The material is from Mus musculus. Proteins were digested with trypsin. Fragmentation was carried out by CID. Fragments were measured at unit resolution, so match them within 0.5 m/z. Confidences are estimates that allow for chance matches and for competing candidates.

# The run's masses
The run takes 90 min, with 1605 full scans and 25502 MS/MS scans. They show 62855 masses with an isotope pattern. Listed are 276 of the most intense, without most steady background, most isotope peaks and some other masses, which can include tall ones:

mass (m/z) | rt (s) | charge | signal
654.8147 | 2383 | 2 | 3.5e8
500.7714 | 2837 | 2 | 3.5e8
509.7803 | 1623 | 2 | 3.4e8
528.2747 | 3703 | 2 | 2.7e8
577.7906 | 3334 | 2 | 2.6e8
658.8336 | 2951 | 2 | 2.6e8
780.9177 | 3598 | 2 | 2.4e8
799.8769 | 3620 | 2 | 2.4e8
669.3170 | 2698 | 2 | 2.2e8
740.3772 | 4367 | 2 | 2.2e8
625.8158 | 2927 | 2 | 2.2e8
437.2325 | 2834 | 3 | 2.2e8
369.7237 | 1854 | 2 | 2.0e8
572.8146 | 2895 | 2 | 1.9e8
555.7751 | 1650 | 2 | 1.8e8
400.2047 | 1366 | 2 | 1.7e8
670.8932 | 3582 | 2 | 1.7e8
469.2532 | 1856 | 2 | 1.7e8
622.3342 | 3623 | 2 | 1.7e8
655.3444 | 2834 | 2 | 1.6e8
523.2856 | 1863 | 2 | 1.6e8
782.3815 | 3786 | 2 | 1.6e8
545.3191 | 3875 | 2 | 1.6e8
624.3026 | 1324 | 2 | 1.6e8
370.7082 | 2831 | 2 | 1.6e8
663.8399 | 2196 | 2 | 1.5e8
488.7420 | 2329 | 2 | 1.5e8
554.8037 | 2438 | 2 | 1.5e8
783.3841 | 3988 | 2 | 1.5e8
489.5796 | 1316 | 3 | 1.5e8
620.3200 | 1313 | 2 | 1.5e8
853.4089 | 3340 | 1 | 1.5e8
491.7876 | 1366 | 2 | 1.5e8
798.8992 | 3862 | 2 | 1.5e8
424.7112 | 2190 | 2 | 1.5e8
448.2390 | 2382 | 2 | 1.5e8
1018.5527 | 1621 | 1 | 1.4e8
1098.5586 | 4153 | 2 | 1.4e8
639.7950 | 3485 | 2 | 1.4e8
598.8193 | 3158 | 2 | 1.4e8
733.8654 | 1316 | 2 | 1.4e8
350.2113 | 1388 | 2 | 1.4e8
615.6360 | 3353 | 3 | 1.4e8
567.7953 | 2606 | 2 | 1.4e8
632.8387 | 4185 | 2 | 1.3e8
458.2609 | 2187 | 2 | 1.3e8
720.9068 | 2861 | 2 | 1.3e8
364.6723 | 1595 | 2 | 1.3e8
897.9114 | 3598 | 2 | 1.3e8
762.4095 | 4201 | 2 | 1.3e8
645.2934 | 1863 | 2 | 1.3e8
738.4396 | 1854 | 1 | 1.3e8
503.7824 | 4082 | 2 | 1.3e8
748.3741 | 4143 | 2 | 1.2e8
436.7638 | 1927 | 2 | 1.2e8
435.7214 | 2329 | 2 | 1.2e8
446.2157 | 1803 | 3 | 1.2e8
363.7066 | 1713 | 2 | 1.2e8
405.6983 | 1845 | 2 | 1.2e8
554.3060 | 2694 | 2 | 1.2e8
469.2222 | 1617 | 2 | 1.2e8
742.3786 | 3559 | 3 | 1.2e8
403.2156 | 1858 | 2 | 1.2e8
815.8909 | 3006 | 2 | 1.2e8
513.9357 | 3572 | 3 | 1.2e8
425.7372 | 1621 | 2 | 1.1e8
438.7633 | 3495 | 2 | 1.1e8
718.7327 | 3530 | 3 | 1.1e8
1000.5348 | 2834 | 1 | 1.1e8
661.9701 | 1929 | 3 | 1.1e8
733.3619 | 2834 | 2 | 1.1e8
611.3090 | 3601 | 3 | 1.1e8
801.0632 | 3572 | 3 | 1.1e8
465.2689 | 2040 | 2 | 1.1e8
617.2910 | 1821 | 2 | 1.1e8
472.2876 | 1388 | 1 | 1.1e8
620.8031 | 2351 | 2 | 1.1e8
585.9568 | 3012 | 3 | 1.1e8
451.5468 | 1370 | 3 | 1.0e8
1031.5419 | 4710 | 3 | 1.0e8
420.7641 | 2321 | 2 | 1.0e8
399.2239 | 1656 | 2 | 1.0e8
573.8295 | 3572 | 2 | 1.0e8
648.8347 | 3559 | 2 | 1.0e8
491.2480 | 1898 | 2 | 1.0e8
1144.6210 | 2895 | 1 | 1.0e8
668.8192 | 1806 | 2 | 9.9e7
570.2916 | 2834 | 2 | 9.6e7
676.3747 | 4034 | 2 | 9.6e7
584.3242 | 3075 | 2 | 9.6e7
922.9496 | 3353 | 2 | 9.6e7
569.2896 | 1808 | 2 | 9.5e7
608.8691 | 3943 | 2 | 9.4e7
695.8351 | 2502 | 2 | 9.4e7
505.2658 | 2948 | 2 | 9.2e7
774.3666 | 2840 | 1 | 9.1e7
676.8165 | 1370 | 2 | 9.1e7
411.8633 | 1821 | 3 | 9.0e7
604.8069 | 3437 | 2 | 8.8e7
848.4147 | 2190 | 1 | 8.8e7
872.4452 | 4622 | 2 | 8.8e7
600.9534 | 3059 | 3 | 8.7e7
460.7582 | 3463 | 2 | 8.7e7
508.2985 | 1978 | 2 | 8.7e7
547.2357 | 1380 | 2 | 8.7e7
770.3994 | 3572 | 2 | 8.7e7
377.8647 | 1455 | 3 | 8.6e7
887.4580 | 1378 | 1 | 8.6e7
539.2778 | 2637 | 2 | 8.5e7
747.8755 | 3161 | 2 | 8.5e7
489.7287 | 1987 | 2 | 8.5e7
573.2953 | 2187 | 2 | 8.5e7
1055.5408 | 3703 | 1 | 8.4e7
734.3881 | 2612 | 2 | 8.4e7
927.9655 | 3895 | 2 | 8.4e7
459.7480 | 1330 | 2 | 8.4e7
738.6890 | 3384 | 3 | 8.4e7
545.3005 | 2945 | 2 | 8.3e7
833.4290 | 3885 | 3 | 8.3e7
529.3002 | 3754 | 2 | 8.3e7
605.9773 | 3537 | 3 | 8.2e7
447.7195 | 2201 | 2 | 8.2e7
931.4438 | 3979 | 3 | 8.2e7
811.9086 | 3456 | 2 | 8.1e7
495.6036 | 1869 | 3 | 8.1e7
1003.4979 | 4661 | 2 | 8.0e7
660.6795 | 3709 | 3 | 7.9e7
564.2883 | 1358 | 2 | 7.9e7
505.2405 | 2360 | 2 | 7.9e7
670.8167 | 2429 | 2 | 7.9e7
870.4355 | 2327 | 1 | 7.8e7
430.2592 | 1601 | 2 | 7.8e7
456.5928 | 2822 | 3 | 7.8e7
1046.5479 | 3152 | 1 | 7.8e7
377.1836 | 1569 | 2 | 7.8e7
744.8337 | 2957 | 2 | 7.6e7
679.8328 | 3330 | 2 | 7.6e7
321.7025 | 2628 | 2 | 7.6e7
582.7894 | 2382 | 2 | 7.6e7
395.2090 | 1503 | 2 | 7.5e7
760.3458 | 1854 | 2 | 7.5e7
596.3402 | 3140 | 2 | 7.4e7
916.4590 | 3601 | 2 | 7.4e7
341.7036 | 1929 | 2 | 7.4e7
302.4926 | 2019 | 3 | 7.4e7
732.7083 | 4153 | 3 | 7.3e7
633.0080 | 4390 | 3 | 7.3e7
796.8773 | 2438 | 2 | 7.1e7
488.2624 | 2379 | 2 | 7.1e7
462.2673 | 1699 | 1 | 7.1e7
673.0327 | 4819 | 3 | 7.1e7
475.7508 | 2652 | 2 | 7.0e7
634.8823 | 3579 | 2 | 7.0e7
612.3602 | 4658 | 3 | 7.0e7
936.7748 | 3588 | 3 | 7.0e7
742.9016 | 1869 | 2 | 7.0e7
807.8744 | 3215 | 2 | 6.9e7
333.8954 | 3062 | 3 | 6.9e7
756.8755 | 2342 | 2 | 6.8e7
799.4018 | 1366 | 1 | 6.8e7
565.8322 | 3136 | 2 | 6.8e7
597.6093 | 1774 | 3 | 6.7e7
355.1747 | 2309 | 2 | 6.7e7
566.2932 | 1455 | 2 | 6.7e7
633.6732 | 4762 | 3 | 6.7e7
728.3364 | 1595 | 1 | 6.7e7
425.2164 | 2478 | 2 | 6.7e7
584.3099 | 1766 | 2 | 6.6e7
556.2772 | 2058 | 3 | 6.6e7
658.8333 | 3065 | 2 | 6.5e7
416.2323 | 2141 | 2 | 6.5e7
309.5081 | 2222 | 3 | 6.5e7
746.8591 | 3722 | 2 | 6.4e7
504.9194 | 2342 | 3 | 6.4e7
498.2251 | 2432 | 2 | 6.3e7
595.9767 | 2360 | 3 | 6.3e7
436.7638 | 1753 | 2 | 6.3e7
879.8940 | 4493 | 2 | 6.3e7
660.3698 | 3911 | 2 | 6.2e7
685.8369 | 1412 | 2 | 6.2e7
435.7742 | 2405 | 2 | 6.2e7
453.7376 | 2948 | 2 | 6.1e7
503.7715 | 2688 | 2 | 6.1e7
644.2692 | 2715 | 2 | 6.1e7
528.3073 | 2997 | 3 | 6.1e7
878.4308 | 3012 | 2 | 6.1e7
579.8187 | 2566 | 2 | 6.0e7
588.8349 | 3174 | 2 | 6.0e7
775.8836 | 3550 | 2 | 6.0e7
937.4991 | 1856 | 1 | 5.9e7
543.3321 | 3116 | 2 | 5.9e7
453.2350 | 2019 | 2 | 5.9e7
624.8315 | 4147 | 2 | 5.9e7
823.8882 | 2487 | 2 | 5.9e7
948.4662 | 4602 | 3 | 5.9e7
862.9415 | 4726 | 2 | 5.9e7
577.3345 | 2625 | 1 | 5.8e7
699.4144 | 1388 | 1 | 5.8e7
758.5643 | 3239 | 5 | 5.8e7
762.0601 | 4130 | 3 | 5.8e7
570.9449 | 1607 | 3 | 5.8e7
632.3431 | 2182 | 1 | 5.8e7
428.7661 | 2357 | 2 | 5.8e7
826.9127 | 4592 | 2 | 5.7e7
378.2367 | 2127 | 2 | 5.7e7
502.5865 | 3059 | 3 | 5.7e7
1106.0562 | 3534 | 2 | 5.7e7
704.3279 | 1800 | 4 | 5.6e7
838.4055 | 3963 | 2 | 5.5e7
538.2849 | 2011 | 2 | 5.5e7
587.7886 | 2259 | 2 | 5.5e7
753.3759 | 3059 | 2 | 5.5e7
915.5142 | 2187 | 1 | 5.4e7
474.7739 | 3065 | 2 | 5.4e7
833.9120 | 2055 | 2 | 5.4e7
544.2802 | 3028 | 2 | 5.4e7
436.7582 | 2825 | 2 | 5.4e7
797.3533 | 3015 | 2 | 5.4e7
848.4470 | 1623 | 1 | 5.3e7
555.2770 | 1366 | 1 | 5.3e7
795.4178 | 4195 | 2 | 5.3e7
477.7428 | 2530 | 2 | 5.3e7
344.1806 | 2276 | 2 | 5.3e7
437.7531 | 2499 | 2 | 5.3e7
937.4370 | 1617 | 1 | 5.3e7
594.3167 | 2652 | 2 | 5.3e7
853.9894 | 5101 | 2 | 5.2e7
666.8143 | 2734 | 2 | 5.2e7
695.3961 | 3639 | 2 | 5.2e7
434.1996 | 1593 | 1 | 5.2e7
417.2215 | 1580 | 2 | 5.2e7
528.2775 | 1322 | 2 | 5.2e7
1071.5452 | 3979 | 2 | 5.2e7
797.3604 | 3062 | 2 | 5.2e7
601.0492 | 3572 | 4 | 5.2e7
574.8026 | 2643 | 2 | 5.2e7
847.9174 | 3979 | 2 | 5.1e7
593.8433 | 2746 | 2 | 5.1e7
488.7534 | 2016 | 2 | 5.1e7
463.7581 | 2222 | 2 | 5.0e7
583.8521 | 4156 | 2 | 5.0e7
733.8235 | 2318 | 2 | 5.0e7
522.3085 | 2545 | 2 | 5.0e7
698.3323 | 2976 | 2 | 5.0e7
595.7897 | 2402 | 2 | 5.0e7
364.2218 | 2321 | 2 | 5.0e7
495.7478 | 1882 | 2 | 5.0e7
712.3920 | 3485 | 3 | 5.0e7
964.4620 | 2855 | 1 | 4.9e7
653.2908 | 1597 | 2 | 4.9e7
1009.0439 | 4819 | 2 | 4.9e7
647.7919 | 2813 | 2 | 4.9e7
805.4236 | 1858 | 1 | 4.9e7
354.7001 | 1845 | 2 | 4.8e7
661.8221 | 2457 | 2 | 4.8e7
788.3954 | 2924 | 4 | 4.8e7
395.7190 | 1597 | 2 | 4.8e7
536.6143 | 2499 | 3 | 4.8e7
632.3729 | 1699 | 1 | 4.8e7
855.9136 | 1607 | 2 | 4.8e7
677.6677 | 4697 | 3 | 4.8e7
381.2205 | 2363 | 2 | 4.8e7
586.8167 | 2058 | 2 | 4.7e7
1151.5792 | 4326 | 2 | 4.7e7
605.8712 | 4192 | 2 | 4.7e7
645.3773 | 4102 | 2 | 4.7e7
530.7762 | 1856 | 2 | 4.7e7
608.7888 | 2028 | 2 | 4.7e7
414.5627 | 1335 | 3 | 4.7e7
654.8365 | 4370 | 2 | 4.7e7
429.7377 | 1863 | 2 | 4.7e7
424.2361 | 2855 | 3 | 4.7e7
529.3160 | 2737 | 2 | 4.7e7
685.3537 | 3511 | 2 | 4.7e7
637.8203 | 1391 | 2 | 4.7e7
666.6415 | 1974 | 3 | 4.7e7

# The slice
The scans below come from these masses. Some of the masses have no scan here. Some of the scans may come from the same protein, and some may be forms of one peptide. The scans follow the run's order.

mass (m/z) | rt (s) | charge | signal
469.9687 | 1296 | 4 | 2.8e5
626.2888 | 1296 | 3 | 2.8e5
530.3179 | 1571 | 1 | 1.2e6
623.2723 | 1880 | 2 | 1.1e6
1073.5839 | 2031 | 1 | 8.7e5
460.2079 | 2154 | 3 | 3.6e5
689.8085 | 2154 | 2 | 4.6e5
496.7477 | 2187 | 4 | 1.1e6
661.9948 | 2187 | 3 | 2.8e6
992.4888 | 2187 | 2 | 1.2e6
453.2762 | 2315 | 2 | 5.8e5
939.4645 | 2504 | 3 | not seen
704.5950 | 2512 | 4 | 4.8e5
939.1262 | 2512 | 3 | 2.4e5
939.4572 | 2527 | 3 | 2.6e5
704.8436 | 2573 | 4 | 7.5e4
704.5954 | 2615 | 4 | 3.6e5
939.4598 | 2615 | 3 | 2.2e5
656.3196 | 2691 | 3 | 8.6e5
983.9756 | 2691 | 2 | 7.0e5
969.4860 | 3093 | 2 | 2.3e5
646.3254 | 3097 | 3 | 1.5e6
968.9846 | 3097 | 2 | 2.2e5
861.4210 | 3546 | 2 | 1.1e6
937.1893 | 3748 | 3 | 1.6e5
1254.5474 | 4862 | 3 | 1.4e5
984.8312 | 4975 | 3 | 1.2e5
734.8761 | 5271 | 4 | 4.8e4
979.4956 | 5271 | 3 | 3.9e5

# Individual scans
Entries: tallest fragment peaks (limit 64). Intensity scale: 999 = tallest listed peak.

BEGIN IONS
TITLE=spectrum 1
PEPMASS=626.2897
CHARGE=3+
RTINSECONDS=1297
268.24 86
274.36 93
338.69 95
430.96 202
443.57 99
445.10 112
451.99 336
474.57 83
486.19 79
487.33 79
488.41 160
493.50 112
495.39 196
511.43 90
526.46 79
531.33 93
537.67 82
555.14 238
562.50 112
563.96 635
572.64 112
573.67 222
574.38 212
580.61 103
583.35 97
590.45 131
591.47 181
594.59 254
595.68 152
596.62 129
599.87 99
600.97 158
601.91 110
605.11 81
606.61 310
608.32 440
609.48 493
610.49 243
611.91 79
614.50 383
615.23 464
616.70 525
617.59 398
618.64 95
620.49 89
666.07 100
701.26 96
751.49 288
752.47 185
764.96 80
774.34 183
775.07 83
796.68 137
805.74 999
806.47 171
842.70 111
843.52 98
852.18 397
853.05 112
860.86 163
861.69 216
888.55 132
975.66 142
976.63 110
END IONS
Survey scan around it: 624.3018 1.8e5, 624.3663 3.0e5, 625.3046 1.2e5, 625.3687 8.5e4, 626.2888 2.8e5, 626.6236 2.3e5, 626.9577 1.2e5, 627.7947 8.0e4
Peak assignments: y4^2 274.36, y7^2 +PEE 451.99, y8^2 +S 495.39, y9^2 +H 563.96, y13^2 805.74, b2 +(-17.03)-QR 268.24, b6 751.49, b7 +H 888.55, b7^2 445.10, b8^2 +S 488.41, b11^2 +PEE 666.07, b14^2 +SER 852.18, y8-18^2 486.19, b13-18^2 764.96, precursor-18^3 620.49
Suggested sequence: (-17.03)-QRPQEEHSPEESERR
ID confidence: 0.99

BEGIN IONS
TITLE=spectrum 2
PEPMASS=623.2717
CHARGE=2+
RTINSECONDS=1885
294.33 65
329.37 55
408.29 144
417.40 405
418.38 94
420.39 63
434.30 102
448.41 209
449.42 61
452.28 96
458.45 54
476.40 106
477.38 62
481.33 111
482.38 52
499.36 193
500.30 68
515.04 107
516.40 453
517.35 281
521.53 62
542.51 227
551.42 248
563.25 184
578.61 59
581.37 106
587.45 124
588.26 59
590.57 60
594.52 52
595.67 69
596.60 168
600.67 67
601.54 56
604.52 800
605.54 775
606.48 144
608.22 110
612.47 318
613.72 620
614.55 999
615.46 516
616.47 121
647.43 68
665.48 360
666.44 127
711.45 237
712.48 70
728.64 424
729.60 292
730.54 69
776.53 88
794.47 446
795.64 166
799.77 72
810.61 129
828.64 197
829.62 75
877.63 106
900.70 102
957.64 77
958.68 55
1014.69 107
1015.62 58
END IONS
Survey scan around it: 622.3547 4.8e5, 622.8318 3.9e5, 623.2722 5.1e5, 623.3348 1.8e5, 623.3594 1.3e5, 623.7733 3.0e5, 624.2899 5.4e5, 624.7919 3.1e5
Peak assignments: y3 +SWK 420.39, y5 +ST 608.22, y6 +G 665.48, y7 +E 794.47, y9 +GY 1014.69, y10^2 +S 551.42, b5 452.28, b6 +E 581.37, y6-18 647.43, b5-18 434.30, b6-18 563.25, precursor-18^2 614.55, y6 iso1 666.44, y7 iso1 795.64, y9 iso1 1015.62
Suggested sequence: SGSGYEGSTSWK
ID confidence: 0.99

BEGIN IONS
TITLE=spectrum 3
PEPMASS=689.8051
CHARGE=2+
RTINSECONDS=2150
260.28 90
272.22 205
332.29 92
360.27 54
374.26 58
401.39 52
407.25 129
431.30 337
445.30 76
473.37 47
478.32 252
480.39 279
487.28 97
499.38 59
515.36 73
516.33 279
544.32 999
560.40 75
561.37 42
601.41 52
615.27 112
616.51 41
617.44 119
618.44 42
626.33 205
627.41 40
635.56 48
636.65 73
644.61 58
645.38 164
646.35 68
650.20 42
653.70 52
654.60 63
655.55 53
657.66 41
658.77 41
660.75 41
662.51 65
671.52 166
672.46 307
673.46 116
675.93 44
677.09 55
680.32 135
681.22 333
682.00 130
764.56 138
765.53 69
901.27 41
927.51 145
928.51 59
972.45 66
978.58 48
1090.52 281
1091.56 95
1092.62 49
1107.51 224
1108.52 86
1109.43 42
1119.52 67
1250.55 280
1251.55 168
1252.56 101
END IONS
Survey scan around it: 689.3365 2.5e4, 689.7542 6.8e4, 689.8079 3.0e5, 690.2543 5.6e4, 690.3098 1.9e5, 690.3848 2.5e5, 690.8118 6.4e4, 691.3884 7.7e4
Peak assignments: y2 +PR 272.22, y3 +E 401.39, y5 +SE 617.44, y6 +F 764.56, y7 +Y 927.51, y8 +Y 1090.52, y9 +C(+57.02) 1250.55, b4 615.27, b7 +FSE 978.58, b8 +E 1107.51, precursor-18^2 681.22, y5 iso1 618.44, y6 iso1 765.53, y7 iso1 928.51, y8 iso1 1091.56, b8 iso1 1108.52, y9 iso1 1251.55
Suggested sequence: KC(+57.02)YYFSEEPR
ID confidence: 0.99

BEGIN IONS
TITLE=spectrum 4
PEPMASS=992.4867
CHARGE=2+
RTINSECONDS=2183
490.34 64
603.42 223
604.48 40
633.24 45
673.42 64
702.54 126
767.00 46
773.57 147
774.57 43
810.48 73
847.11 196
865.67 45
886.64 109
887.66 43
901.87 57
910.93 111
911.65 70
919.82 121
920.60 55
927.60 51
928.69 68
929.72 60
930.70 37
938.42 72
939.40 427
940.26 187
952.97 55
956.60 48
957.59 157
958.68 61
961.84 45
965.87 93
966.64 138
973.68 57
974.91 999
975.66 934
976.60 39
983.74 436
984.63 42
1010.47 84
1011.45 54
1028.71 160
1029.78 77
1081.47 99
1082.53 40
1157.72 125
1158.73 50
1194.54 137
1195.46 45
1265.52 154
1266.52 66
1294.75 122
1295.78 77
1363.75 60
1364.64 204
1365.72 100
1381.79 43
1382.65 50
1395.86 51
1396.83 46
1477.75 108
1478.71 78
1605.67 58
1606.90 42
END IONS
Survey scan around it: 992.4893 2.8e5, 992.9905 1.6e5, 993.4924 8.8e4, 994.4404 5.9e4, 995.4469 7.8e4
Peak assignments: y4 490.34, y5 +I 603.42, y6 +V 702.54, y7 +A 773.57, y8 +L 886.64, y9 +A 957.59, y10 +A 1028.71, y11 +E 1157.72, y12 +H 1294.75, y13 +T 1395.86, y14^2 +H 767.00, y15^2 +C(+57.02) 847.11, y16^2 +Y 928.69, b12 1381.79, b5-17 673.42, b6-17 810.48, b7-18 938.42, b7-17 939.40, b8-17 1010.47, b9-17 1081.47, b10-17 1194.54, b11-17 1265.52, b12-18 1363.75, b12-17 1364.64, b13-17 1477.75, y16-18^2 or b16^2 919.82, precursor-18^2 983.74, y5 iso1 604.48, y7 iso1 774.57, y8 iso1 887.66, b7-17 iso1 940.26, y9 iso1 958.68, b8-17 iso1 1011.45, y10 iso1 1029.78, b9-17 iso1 1082.53, y11 iso1 1158.73, b10-17 iso1 1195.46, b11-17 iso1 1266.52, y12 iso1 1295.78, b12-17 iso1 1365.72, y13 iso1 1396.83, b13-17 iso1 1478.71
Suggested sequence: QYC(+57.02)HTHEAALAVIQSQK
ID confidence: 0.99

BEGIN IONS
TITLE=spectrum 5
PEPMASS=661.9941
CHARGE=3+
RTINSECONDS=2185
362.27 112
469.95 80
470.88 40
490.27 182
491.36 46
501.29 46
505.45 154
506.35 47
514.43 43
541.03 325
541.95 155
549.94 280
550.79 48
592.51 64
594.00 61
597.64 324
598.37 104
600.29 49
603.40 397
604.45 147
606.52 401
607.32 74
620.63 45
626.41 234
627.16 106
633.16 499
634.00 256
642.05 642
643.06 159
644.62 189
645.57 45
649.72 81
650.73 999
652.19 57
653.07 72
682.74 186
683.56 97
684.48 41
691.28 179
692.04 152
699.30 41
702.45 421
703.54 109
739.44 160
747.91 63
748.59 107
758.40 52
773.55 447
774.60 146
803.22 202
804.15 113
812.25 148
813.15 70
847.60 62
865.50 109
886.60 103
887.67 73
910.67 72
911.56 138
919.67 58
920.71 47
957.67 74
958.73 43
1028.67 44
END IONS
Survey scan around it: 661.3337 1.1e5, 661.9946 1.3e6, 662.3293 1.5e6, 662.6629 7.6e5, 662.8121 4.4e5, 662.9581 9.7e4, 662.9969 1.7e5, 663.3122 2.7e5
Same neutral mass as scan 4, at another charge and at about the same time. The peaks in common include scan 4's y4, y5, y6, y7, y8, y9 and y10.
Peak assignments: y3 +SQK 362.27, y4 +Q 490.27, y5 +I 603.40, y6 +V 702.45, y7 +A 773.55, y8 +L 886.60, y9 +A 957.67, y10 +A 1028.67, b8^2 514.43, b9^2 +A 549.94, b10^2 +L 606.52, b11^2 +A 642.05, b12^2 +V 691.28, b13^2 +I 747.91, b14^2 +Q 812.25, b8-18^2 505.45, b9-18^2 541.03, y4 iso1 491.36, y5 iso1 604.45, y6 iso1 703.54, y7 iso1 774.60, y8 iso1 887.67, y9 iso1 958.73
Suggested sequence: QYC(+57.02)HTHEAALAVIQSQK
ID confidence: 0.99

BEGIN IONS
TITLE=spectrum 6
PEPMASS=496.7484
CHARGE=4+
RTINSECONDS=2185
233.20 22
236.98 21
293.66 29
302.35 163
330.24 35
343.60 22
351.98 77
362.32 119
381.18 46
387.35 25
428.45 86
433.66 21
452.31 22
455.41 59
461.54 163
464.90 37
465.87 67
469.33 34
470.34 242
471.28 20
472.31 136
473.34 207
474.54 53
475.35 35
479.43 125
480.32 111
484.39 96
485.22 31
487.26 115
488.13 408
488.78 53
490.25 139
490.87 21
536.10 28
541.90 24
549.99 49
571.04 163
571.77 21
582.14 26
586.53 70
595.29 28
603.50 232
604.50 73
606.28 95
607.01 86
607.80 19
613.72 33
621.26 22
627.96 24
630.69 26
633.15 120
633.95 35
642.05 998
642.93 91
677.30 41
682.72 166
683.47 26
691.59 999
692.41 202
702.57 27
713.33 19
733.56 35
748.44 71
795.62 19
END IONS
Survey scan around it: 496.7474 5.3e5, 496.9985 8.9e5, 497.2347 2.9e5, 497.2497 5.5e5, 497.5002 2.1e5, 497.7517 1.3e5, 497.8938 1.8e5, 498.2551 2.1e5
Same neutral mass as scan 5, in a different charge state and at about the same time. Shared peaks include scan 5's b10^2, b11^2, b12^2, y3, y4, y5 and y6.
Peak assignments: y3 +SQK 362.32, y4 +Q 490.25, y5 +I 603.50, y5^2 302.35, y6 +V 702.57, y9^2 +ALA 479.43, b3 +QYC(+57.02) 452.31, b10^2 606.28, b11^2 +A 642.05, b11^3 428.45, b12^2 +V 691.59, b12^3 461.54, y4-18 472.31, y4-17 473.34, b11-18^2 633.15, y5 iso1 604.50
Suggested sequence: QYC(+57.02)HTHEAALAVIQSQK
ID confidence: 0.99

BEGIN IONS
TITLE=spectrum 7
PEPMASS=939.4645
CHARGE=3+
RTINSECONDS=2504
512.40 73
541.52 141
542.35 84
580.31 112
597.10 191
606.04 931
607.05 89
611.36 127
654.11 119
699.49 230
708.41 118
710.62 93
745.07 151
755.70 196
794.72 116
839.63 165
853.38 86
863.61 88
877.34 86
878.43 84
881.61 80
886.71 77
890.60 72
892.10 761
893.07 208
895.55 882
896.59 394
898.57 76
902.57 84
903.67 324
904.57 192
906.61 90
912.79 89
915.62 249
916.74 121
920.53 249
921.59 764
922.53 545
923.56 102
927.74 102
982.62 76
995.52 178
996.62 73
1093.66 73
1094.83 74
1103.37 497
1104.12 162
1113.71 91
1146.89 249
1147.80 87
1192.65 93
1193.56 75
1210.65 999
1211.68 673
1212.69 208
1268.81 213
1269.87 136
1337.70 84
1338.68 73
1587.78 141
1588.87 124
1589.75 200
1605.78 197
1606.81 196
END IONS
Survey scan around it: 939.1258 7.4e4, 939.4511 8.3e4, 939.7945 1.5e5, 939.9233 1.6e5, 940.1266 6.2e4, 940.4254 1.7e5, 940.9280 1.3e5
Peak assignments: y6 699.49, y8 +TD 915.62, y10 +PT 1113.71, y11 +P 1210.65, y11^2 606.04, y14^2 +ISV 755.70, y21^2 1103.37, y22^2 +S 1146.89, y24^2 +DE 1268.81, b6 611.36, b7 +P 708.41, b13^2 654.11, b14^2 +I 710.62, b16 +SV 1605.78, b26^3 890.60, y8-17 898.57, y11-18 1192.65, b15-18^2 745.07, b16-18 1587.78, y8 iso1 916.74, y11 iso1 1211.68, b16-18 iso1 1588.87, b16 iso1 1606.81
Suggested sequence: AAHDESPGNNVVDISVPPTTDGQRPNK via the M+1 peak
ID confidence: 0.40
Also possible: AAHDESPGN(+0.98)NVVDISVPPTTDGQRPNK (0.25); AAHDESPGNN(+0.98)VVDISVPPTTDGQRPNK (0.25)

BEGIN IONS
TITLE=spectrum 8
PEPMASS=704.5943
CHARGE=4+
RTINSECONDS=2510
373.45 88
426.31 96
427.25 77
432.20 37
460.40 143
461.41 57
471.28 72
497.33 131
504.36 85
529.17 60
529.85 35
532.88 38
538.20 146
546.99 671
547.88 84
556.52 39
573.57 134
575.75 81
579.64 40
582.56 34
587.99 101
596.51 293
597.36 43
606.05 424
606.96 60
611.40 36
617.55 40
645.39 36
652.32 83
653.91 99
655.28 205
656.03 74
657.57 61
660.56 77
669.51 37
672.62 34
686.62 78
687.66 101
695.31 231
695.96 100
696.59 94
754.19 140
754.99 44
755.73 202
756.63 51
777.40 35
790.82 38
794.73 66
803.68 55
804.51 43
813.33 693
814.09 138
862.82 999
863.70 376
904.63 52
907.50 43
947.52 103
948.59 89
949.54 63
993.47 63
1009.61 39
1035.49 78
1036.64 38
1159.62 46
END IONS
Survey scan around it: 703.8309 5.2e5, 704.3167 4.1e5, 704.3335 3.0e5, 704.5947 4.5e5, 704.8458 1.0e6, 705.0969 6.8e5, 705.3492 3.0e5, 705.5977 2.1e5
Peak assignments: y11^2 606.05, y12^2 +V 655.28, y14^2 +IS 755.73, y15^2 +D 813.33, y16^2 +V 862.82, b6 611.40, b10 993.47, b11^2 +V 546.99, b12^2 +V 596.51, b13^2 +D 653.91, b15^2 +IS 754.19, b10^2 or y4-17 497.33
Suggested sequence: AAHDESPGNNVVDISVPPTTDGQRPNK
ID confidence: 0.90

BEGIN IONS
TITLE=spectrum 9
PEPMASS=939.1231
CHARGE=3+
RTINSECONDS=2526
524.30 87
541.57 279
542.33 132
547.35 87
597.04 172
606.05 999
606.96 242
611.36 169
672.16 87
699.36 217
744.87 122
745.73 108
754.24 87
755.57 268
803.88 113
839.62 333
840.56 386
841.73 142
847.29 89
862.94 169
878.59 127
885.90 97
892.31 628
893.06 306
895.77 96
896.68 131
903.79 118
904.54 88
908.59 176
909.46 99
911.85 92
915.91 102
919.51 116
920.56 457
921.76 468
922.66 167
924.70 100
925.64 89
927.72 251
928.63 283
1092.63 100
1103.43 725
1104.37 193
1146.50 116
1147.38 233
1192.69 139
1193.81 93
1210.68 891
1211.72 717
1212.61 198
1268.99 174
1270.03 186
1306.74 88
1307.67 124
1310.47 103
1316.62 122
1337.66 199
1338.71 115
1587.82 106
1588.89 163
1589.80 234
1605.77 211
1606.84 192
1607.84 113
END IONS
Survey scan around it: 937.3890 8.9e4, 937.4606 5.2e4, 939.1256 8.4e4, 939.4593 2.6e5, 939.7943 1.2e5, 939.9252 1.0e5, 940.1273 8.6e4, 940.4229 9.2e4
Same neutral mass as scan 8, at another charge and at about the same time. The peaks in common include scan 8's b6, b15^2, y11^2, y14^2 and y16^2.
Peak assignments: y6 699.36, y11 1210.68, y11^2 606.05, y14^2 +ISV 755.57, y16^2 +VD 862.94, y21^2 1103.43, y22^2 +S 1146.50, b5 524.30, b6 +S 611.36, b11 1092.63, b13 +VD 1306.74, b15^2 +IS 754.24, b16 +V 1605.77, y11-18 1192.69, b15-18^2 744.87, y24^2 or b25-18^2 1268.99, y11-18 iso1 1193.81, y11 iso1 1211.72, b16 iso1 1606.84
Suggested sequence: AAHDESPGNNVVDISVPPTTDGQRPNK
ID confidence: 0.90

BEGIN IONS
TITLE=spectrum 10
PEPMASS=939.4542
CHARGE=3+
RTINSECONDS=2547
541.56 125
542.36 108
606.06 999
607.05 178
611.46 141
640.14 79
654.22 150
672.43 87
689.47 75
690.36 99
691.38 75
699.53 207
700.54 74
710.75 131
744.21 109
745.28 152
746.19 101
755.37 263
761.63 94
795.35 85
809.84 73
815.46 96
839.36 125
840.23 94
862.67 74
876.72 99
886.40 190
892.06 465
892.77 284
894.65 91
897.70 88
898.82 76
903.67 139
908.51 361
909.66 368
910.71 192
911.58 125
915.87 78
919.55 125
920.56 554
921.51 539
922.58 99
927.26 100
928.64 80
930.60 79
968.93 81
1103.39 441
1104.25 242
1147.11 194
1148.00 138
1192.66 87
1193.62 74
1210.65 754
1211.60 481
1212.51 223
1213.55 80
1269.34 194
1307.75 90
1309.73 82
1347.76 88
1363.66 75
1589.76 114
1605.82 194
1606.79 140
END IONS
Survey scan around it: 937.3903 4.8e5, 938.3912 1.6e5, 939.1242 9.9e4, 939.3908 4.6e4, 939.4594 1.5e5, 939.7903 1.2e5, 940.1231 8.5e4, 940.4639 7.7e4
Compared with scan 8, this peptide measures about 0.99 Da heavier. The peaks in common include that scan's b6, b13^2, y11^2, y14^2 and y16^2.
Peak assignments: y6 699.53, y11 1210.65, y11^2 606.06, y12 +V 1309.73, y14^2 +IS 755.37, y16^2 +VD 862.67, y18^2 +NV 968.93, y21^2 +PGN(+0.98) 1103.39, y22^2 +S 1147.11, y24^2 +DE 1269.34, y26^3 +AH 915.87, b6 611.46, b13 1307.75, b13^2 654.22, b18-18^2 or y25^3 892.06, b12 or y11-18 1192.66, y6 iso1 700.54, y11 iso1 1211.60
Suggested sequence: AAHDESPGN(+0.98)NVVDISVPPTTDGQRPNK
ID confidence: 0.70
Also possible: AAHDESPGNN(+0.98)VVDISVPPTTDGQRPNK (0.25)

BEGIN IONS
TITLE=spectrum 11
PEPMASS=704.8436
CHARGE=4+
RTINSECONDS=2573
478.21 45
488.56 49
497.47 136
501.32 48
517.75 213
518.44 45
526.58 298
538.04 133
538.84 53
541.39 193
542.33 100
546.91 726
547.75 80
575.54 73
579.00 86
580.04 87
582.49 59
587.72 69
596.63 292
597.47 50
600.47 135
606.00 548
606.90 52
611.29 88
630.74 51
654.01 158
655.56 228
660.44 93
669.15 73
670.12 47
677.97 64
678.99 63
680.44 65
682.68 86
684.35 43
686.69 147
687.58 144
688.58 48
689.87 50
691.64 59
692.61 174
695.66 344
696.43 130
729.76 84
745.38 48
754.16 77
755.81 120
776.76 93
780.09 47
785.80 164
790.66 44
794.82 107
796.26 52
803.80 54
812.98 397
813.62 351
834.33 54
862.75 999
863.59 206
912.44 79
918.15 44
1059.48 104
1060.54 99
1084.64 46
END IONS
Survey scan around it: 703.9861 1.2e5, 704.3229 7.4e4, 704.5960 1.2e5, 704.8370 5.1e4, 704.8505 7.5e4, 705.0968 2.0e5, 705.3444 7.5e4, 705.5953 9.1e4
Peak assignments: y11^2 606.00, y12^2 +V 655.56, y14^2 +IS 755.81, y15^2 +D 812.98, y16^2 +V 862.75, b6 611.29, b21^2 1059.48, b16-18^2 794.82
Suggested sequence: AAHDESPGN(+0.98)NVVDISVPPTTDGQRPNK
ID confidence: 0.25
Also possible: AAHDESPGNN(+0.98)VVDISVPPTTDGQRPNK (0.20); AAHDESPGNNVVDISVPPTTDGQRPN(+0.98)K (0.15); AAHDESPGNNVVDISVPPTTDGQRPNK via the M+1 peak (0.05); other (0.35)

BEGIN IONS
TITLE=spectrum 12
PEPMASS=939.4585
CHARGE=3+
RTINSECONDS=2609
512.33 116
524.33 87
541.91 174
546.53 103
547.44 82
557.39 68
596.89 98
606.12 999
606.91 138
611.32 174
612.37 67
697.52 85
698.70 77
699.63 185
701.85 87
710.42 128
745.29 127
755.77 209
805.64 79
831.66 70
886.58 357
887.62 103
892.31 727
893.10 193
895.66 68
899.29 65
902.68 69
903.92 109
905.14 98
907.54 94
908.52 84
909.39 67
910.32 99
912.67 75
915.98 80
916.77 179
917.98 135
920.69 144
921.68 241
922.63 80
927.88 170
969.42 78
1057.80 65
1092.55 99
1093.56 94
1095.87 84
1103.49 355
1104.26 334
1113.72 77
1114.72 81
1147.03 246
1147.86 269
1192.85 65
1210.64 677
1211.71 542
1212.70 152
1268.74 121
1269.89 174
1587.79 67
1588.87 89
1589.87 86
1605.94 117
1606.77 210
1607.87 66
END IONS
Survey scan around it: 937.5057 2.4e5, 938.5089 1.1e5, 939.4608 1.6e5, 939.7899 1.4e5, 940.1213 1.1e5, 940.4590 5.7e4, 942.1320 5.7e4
Peak assignments: y10 1113.72, y10^2 557.39, y11 +P 1210.64, y11^2 606.12, y14^2 +ISV 755.77, y18^2 969.42, y21^2 +PGN 1103.49, y22^2 +S 1147.03, y26^3 915.98, b5 524.33, b6 +S 611.32, b12^2 596.89, b16 1606.77, b14-18^2 701.85, b16-18 1588.87, y25^3 or b18-18^2 892.31, b6 iso1 612.37, b16-18 iso1 1589.87
Suggested sequence: AAHDESPGNN(+0.98)VVDISVPPTTDGQRPNK
ID confidence: 0.30
Also possible: AAHDESPGN(+0.98)NVVDISVPPTTDGQRPNK (0.20); AAHDESPGNNVVDISVPPTTDGQRPNK via the M+1 peak (0.15); other (0.35)

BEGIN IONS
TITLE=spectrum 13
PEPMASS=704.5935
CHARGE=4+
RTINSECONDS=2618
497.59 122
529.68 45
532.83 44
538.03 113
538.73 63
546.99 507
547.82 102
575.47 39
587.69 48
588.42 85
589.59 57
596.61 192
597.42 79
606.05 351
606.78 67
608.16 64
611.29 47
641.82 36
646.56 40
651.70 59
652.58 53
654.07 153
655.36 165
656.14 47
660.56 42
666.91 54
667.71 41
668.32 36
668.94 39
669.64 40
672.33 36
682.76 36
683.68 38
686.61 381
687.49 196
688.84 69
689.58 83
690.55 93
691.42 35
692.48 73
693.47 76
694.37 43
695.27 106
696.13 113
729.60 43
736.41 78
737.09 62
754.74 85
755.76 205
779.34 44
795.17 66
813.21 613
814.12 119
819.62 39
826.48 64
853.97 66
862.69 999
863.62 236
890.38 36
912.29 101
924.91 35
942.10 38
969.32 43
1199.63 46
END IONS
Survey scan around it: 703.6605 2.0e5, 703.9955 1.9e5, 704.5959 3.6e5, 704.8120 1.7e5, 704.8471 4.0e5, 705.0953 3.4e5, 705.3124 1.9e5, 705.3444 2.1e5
Same neutral mass as scan 9, at another charge, but 2 min later. The peaks in common include scan 9's b6, y11^2, y14^2 and y16^2.
Peak assignments: y11^2 606.05, y12^2 +V 655.36, y14^2 +IS 755.76, y15^2 +D 813.21, y16^2 +V 862.69, y17^2 +V 912.29, b6 611.29, b10^2 497.59, b11^2 +V 546.99, b12^2 +V 596.61, b13^2 +D 654.07
Suggested sequence: AAHDESPGNNVVDISVPPTTDGQRPNK
ID confidence: 0.90

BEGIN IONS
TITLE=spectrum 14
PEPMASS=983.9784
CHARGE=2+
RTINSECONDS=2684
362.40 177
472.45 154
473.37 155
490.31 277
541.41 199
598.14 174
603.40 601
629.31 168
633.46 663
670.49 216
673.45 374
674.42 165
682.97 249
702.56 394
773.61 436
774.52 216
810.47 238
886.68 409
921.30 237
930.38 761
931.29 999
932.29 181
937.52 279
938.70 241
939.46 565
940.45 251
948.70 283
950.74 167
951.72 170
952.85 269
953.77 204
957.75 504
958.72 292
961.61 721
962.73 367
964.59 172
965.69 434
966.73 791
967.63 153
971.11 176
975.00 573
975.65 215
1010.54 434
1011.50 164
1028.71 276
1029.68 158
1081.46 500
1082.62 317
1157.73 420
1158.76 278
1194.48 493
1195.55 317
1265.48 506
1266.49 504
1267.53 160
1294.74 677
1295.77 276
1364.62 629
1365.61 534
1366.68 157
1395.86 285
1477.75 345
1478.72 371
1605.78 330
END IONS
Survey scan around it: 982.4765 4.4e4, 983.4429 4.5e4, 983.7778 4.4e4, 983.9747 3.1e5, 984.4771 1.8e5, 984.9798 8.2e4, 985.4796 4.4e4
Compared with scan 4, the neutral mass is about 17.02 Da lighter. Shared peaks include that scan's y6, y7, y8, y9, y10, y11, y12 and y13. Shifted by that mass: that scan's b12 to 1364.62.
Peak assignments: y3 +SQK 362.40, y4 +Q 490.31, y5 +I 603.40, y6 +V 702.56, y7 +A 773.61, y8 +L 886.68, y9 +A 957.75, y10 +A 1028.71, y11 +E 1157.73, y12 +H 1294.74, y13 +T 1395.86, b5 673.45, b6 +H 810.47, b7 +E 939.46, b8 +A 1010.54, b9 +A 1081.46, b9^2 541.41, b10 +L 1194.48, b10^2 598.14, b11 +A 1265.48, b11^2 633.46, b12 +V 1364.62, b12^2 682.97, b13 +I 1477.75, b14 +Q 1605.78, y4-18 472.45, y4-17 473.37, b7-18 921.30, precursor-18^2 975.00, b5 iso1 674.42, y7 iso1 774.52, b7 iso1 940.45, y9 iso1 958.72, b8 iso1 1011.50, y10 iso1 1029.68, b9 iso1 1082.62, y11 iso1 1158.76, b10 iso1 1195.55, b11 iso1 1266.49, y12 iso1 1295.77, b12 iso1 1365.61, b13 iso1 1478.72
Suggested sequence: (-17.03)-QYC(+57.02)HTHEAALAVIQSQK
ID confidence: 0.99

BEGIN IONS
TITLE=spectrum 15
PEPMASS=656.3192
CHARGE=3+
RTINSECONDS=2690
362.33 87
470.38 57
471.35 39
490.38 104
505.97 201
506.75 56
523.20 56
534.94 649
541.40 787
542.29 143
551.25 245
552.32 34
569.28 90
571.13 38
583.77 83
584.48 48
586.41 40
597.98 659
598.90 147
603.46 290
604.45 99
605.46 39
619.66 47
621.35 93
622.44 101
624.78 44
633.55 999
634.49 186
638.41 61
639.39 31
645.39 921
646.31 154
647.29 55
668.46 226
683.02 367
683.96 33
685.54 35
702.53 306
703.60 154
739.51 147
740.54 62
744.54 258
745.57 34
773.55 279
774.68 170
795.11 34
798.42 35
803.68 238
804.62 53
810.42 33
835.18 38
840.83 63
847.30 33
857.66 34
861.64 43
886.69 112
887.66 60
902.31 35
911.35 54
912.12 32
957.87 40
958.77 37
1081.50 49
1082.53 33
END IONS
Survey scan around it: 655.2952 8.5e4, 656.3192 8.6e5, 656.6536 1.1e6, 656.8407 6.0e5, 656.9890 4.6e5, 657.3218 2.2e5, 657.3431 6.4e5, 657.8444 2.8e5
Same neutral mass as scan 14, at another charge and at about the same time. The peaks in common include scan 14's b11^2, b12^2, y3, y4, y5, y6, y7 and y8.
Peak assignments: y3 +SQK 362.33, y4 +Q 490.38, y5 +I 603.46, y6 +V 702.53, y7 +A 773.55, y8 +L 886.69, b6 810.42, b9 +EAA 1081.50, b9^2 541.40, b10^2 +L 597.98, b11^2 +A 633.55, b12^2 +V 683.02, b13^2 +I 739.51, b14^2 +Q 803.68, y5-17 586.41, a5 645.39, b8^2 or y10-18^2 505.97, y5 iso1 604.45, y6 iso1 703.60, y7 iso1 774.68, y8 iso1 887.66, b9 iso1 1082.53
Suggested sequence: (-17.03)-QYC(+57.02)HTHEAALAVIQSQK
ID confidence: 0.99

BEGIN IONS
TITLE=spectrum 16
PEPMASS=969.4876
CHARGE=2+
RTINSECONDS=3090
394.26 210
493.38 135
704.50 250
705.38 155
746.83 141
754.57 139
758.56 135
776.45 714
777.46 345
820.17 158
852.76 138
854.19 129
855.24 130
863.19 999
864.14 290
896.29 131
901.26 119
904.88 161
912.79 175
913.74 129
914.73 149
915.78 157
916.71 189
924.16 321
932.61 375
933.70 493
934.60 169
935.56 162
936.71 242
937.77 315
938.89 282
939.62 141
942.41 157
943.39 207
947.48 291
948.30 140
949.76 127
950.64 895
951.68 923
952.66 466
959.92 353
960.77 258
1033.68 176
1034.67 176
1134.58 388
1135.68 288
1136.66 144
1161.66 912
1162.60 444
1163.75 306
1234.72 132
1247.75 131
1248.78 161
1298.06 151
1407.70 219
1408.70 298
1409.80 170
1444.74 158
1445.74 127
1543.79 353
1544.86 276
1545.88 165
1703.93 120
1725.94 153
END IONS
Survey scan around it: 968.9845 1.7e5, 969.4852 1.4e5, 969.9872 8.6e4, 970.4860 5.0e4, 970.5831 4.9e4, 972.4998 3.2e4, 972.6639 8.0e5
Peak assignments: y3 +C(+57.02)SK 394.26, y4 +V 493.38, y6 +PW 776.45, y7 +R 932.61, y8 +T 1033.68, y9 +T 1134.58, y10 +L 1247.75, y11 +C(+57.02) 1407.70, y11^2 704.50, y14^2 +STE 863.19, y15^2 +V 912.79, b10 1161.66, b12 +PW 1444.74, b13 +V 1543.79, b14 +C(+57.02) 1703.93, precursor-18^2 959.92, y6 iso1 777.46, y9 iso1 1135.68, b10 iso1 1162.60, b12 iso1 1445.74, b13 iso1 1544.86
Suggested sequence: LVSTEC(+57.02)LTTRPWVC(+57.02)SK via the M+1 peak
ID confidence: 0.99

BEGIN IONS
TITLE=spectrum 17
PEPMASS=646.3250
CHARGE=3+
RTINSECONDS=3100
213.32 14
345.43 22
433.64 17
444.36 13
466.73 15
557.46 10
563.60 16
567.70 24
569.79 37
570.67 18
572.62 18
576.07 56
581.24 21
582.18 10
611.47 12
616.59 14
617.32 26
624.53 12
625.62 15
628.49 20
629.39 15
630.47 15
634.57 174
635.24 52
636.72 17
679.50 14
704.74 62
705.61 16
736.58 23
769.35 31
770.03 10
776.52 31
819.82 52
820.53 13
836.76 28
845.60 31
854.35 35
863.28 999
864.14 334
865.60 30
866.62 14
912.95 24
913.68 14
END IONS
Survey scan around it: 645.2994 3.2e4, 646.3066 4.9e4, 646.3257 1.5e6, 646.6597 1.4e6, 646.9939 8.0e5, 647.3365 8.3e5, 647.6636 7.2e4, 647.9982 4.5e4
Peak assignments: y6 776.52, y9^2 +TTR 567.70, y11^2 +C(+57.02)L 704.74, y14^2 +STE 863.28, b10^2 581.24
Suggested sequence: LVSTEC(+57.02)LTTRPWVC(+57.02)SK
ID confidence: 0.99

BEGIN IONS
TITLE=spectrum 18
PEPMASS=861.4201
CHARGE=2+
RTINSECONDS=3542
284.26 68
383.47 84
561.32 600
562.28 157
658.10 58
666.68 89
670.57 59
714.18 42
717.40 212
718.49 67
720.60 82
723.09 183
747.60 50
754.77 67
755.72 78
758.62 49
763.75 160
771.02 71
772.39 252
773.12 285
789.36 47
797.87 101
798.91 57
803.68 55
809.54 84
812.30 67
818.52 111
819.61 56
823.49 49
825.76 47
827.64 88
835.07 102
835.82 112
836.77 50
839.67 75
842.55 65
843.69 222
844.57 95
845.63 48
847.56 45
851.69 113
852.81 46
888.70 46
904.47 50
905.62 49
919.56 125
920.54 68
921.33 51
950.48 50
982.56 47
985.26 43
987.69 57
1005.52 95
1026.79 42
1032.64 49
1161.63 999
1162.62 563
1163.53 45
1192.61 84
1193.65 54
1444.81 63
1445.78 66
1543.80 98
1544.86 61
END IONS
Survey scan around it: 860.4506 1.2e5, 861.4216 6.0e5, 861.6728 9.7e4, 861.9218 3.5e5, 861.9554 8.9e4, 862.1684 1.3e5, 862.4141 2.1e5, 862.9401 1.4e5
Peak assignments: y4 561.32, y5 +R 717.40, y6 +T 818.52, y7 +T 919.56, y8 +L 1032.64, y9 +C(+57.02) 1192.61, b8 904.47, b9 +T 1005.52, b10 +R 1161.63, b12 +PW 1444.81, b12^2 723.09, b13 +V 1543.80, b13^2 772.39, y4 iso1 562.28, y5 iso1 718.49, y6 iso1 819.61, y7 iso1 920.54, b10 iso1 1162.62, y9 iso1 1193.65, b12 iso1 1445.78, b13 iso1 1544.86
Suggested sequence: LVSTEC(+57.02)LTTRPWVC(+57.02)
ID confidence: 0.99

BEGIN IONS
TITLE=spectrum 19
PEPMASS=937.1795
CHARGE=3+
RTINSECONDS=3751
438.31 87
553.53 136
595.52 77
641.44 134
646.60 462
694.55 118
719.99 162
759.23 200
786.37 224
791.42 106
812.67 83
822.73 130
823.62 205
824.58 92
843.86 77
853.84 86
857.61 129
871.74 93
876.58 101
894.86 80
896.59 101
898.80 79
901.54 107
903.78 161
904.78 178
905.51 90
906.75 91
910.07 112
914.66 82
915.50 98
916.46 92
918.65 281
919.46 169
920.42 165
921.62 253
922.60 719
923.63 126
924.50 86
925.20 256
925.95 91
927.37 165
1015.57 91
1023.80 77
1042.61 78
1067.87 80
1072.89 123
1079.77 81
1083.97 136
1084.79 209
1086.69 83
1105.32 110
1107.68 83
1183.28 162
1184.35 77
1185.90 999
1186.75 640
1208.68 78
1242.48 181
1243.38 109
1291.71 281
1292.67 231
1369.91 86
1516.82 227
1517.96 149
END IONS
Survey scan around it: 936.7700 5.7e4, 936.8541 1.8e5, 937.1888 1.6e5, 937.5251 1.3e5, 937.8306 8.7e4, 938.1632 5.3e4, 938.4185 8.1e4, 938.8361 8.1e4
Peak assignments: y6 641.44, y12 1291.71, y12^2 646.60, y13^2 +F 719.99, y22^2 1185.90, b5 438.31, b21^2 1084.79, y17-18^2 894.86, y15^2 or y22^3 791.42, y12 iso1 1292.67
Suggested sequence: GPAVLPEPLKPQ(+0.98)AAFPQQPSLPTPAQK via the M+1 peak
ID confidence: 0.45
Also possible: GPAVLPEPLKPQAAFPQQPSLPTPAQ(+0.98)K via the M+1 peak (0.30); other (0.25)

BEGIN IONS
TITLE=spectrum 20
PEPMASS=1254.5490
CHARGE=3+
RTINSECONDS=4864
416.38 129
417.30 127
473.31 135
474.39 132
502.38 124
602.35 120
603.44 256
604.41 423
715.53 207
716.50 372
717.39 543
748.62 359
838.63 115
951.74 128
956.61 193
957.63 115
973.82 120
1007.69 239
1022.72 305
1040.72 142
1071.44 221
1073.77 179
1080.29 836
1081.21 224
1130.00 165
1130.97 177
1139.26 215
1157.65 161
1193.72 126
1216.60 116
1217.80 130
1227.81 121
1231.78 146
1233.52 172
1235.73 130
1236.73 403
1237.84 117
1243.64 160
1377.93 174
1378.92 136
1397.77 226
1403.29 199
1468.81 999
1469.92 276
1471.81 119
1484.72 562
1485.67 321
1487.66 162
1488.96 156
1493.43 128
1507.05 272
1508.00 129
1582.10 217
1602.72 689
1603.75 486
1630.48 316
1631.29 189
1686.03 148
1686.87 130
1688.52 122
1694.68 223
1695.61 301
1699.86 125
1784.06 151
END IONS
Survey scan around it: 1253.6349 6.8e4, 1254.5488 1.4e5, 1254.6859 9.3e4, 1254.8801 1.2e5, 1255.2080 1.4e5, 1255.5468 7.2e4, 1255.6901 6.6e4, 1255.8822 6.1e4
Peak assignments: y4 502.38, y6 +FV 748.62, y8 +C(+57.02)V 1007.69, y10 +GE 1193.72, y12 +GM(+15.99) 1397.77, y13 +S 1484.72, y19^2 1080.29, y25^2 1403.29, b8 956.61, b11 +N(+0.98)GD 1243.64, b13 +PF 1487.66, b14 +D 1602.72, b15 +P 1699.86, b20^2 1139.26, b25^2 1377.93, b27^2 +C(+57.02)V 1507.05, b29^2 +FV 1630.48, b30^2 +E 1694.68, b19-18^2 1073.77, b30-18^2 1686.03, b8 iso1 957.63, y13 iso1 1485.67, b14 iso1 1603.75
Suggested sequence: VGDDFHWVN(+0.98)GDPFDPDTFTISGM(+15.99)GEC(+57.02)VFVEPTR via the M+1 peak
ID confidence: 0.90

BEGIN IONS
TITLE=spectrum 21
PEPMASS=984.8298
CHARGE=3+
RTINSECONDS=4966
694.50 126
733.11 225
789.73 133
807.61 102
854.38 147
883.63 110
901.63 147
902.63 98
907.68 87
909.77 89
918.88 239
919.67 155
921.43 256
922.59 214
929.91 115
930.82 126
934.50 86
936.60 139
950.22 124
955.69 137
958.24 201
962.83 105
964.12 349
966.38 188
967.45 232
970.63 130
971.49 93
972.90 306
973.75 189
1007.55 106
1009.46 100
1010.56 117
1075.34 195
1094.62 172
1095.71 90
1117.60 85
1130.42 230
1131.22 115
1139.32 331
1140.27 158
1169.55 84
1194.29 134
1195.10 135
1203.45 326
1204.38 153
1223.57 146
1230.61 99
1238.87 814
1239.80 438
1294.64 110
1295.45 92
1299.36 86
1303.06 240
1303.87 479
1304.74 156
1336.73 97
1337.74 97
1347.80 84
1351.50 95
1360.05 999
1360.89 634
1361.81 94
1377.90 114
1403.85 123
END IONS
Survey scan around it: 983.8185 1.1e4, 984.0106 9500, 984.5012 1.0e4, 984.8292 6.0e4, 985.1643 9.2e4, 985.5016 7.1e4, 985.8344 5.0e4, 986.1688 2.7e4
Peak assignments: y6 694.50, y7 +L 807.61, y8 +E 936.60, y9 +A 1007.55, y10 +S 1094.62, y11 +E 1223.57, y12 +L 1336.73, y13^2 +K 733.11, y14^2 +L 789.73, y18^2 1010.56, y19^2 +E 1075.34, y20^2 +Q 1139.32, y21^2 +Q 1203.45, y22^2 +A 1238.87, y24^2 +LE 1360.05, b10 1117.60, b16^2 929.91, b25^2 1403.85, y10 iso1 1095.71, y12 iso1 1337.74
Suggested sequence: SM(+15.99)LEAQQEALEELKLESAELYAEAIK
ID confidence: 0.99

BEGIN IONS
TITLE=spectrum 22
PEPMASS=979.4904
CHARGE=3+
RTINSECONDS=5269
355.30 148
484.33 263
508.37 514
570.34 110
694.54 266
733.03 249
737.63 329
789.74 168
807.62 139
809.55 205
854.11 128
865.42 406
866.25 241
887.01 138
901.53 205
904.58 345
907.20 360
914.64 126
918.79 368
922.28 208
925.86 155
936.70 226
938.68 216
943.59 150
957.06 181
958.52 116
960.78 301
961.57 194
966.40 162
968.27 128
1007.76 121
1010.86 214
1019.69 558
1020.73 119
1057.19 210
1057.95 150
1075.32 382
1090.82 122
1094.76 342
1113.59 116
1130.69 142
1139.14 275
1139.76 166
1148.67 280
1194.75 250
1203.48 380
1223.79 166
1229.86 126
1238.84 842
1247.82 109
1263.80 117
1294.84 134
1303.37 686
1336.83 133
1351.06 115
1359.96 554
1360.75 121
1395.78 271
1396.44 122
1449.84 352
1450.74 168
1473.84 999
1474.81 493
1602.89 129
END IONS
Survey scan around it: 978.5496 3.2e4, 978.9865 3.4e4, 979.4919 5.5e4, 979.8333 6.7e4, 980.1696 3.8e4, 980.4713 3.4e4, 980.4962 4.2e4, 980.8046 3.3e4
Against scan 21, this peptide measures about 16.02 Da lighter. The peaks in common include scan 21's y13^2, y14^2, y18^2, y19^2, y20^2, y21^2, y22^2 and y24^2. Moved by the same mass, divided by the ion's charge: scan 21's b16^2 to 922.28, b25^2 to 1395.78.
Peak assignments: y6 694.54, y7 +L 807.62, y8 +E 936.70, y9 +A 1007.76, y10 +S 1094.76, y11 +E 1223.79, y12 +L 1336.83, y13^2 +K 733.03, y14^2 +L 789.74, y15^2 +E 854.11, y16^2 +E 918.79, y18^2 +AL 1010.86, y19^2 +E 1075.32, y20^2 +Q 1139.14, y21^2 +Q 1203.48, y22^2 +A 1238.84, y23^2 +E 1303.37, y24^2 +L 1359.96, y24^3 907.20, b16^2 922.28, b25^2 1395.78, y24-18^2 1351.06
Suggested sequence: SMLEAQQEALEELKLESAELYAEAIK
ID confidence: 0.90

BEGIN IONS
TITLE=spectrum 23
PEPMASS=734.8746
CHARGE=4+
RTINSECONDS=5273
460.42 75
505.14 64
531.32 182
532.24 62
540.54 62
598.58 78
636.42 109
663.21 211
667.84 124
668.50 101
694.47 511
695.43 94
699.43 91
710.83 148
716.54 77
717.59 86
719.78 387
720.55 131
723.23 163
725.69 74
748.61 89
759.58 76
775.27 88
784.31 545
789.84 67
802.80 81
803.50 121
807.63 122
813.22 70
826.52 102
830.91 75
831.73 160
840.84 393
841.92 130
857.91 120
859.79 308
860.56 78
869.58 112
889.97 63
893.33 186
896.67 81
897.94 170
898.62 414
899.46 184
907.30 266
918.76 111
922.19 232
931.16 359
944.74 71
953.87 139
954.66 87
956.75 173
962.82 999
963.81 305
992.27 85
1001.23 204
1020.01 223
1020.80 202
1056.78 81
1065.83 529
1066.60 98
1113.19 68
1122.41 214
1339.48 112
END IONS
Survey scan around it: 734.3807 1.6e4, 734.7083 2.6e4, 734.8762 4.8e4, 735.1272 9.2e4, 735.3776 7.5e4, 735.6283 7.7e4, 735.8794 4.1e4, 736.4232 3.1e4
Same neutral mass as scan 22, at another charge and at about the same time. Recurring here: scan 22's b16^2, y6, y7, y14^2 and y16^2.
Peak assignments: y4 460.42, y5 +A 531.32, y6 +Y 694.47, y7 +L 807.63, y14^2 789.84, y16^2 +EE 918.76, b15^2 857.91, b16^2 +E 922.19, b18^2 +SA 1001.23, b19^2 +E 1065.83, b20^2 +L 1122.41, b24^2 1339.48, b20-18^2 1113.19, y6 iso1 695.43
Suggested sequence: SMLEAQQEALEELKLESAELYAEAIK
ID confidence: 0.99

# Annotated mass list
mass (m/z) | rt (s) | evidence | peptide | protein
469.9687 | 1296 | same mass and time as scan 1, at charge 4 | (-17.03)-QRPQEEHSPEESERR | Mrpl40
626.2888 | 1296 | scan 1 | (-17.03)-QRPQEEHSPEESERR | Mrpl40
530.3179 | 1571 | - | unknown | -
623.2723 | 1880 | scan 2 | SGSGYEGSTSWK | Clec2l
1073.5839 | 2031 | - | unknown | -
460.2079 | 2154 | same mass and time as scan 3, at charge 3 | KC(+57.02)YYFSEEPR | Clec2l
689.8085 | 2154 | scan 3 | KC(+57.02)YYFSEEPR | Clec2l
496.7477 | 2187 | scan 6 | QYC(+57.02)HTHEAALAVIQSQK | Clec2l
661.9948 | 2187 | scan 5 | QYC(+57.02)HTHEAALAVIQSQK | Clec2l
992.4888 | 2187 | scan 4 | QYC(+57.02)HTHEAALAVIQSQK | Clec2l
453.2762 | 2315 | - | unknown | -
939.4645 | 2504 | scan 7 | AAHDESPGNNVVDISVPPTTDGQRPNK via the M+1 peak (uncertain) | Rab11b
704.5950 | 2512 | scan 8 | AAHDESPGNNVVDISVPPTTDGQRPNK | Rab11b
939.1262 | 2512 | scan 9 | AAHDESPGNNVVDISVPPTTDGQRPNK | Rab11b
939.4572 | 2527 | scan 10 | AAHDESPGN(+0.98)NVVDISVPPTTDGQRPNK (site uncertain) | Rab11b
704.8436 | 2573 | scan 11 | AAHDESPGN(+0.98)NVVDISVPPTTDGQRPNK (only a guess) | Rab11b, if the peptide is right
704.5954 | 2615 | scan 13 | AAHDESPGNNVVDISVPPTTDGQRPNK | Rab11b
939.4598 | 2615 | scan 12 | AAHDESPGNN(+0.98)VVDISVPPTTDGQRPNK (only a guess) | Rab11b, if the peptide is right
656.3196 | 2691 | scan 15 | (-17.03)-QYC(+57.02)HTHEAALAVIQSQK | Clec2l
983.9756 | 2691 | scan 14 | (-17.03)-QYC(+57.02)HTHEAALAVIQSQK | Clec2l
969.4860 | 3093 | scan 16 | LVSTEC(+57.02)LTTRPWVC(+57.02)SK via the M+1 peak | Clec2l
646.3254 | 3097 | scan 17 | LVSTEC(+57.02)LTTRPWVC(+57.02)SK | Clec2l
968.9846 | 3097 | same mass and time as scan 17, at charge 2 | LVSTEC(+57.02)LTTRPWVC(+57.02)SK | Clec2l
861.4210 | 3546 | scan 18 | LVSTEC(+57.02)LTTRPWVC(+57.02) | Clec2l
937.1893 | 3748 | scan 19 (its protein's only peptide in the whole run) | GPAVLPEPLKPQ(+0.98)AAFPQQPSLPTPAQK via the M+1 peak (only a guess) | Synj1, if the peptide is right (rests on one peptide)
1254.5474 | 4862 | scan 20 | VGDDFHWVN(+0.98)GDPFDPDTFTISGM(+15.99)GEC(+57.02)VFVEPTR via the M+1 peak | Clec2l
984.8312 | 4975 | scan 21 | SM(+15.99)LEAQQEALEELKLESAELYAEAIK | Mrpl40
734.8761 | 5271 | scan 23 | SMLEAQQEALEELKLESAELYAEAIK | Mrpl40
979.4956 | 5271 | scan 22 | SMLEAQQEALEELKLESAELYAEAIK | Mrpl40

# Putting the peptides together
- Scans 1, 21, 22 and 23: 2 peptides of Large ribosomal subunit protein mL40 (Mrpl40, Q9Z2Q5). These scans cover residues 100-114 and 138-163 of its 206 residues.
- Scans 2, 3, 4, 5, 6, 14, 15, 16, 17, 18 and 20: 6 peptides of C-type lectin domain family 2 member L (Clec2l, P0C7M9). These scans cover residues 45-56, 107-116, 123-139 and 159-207 of its 211 residues.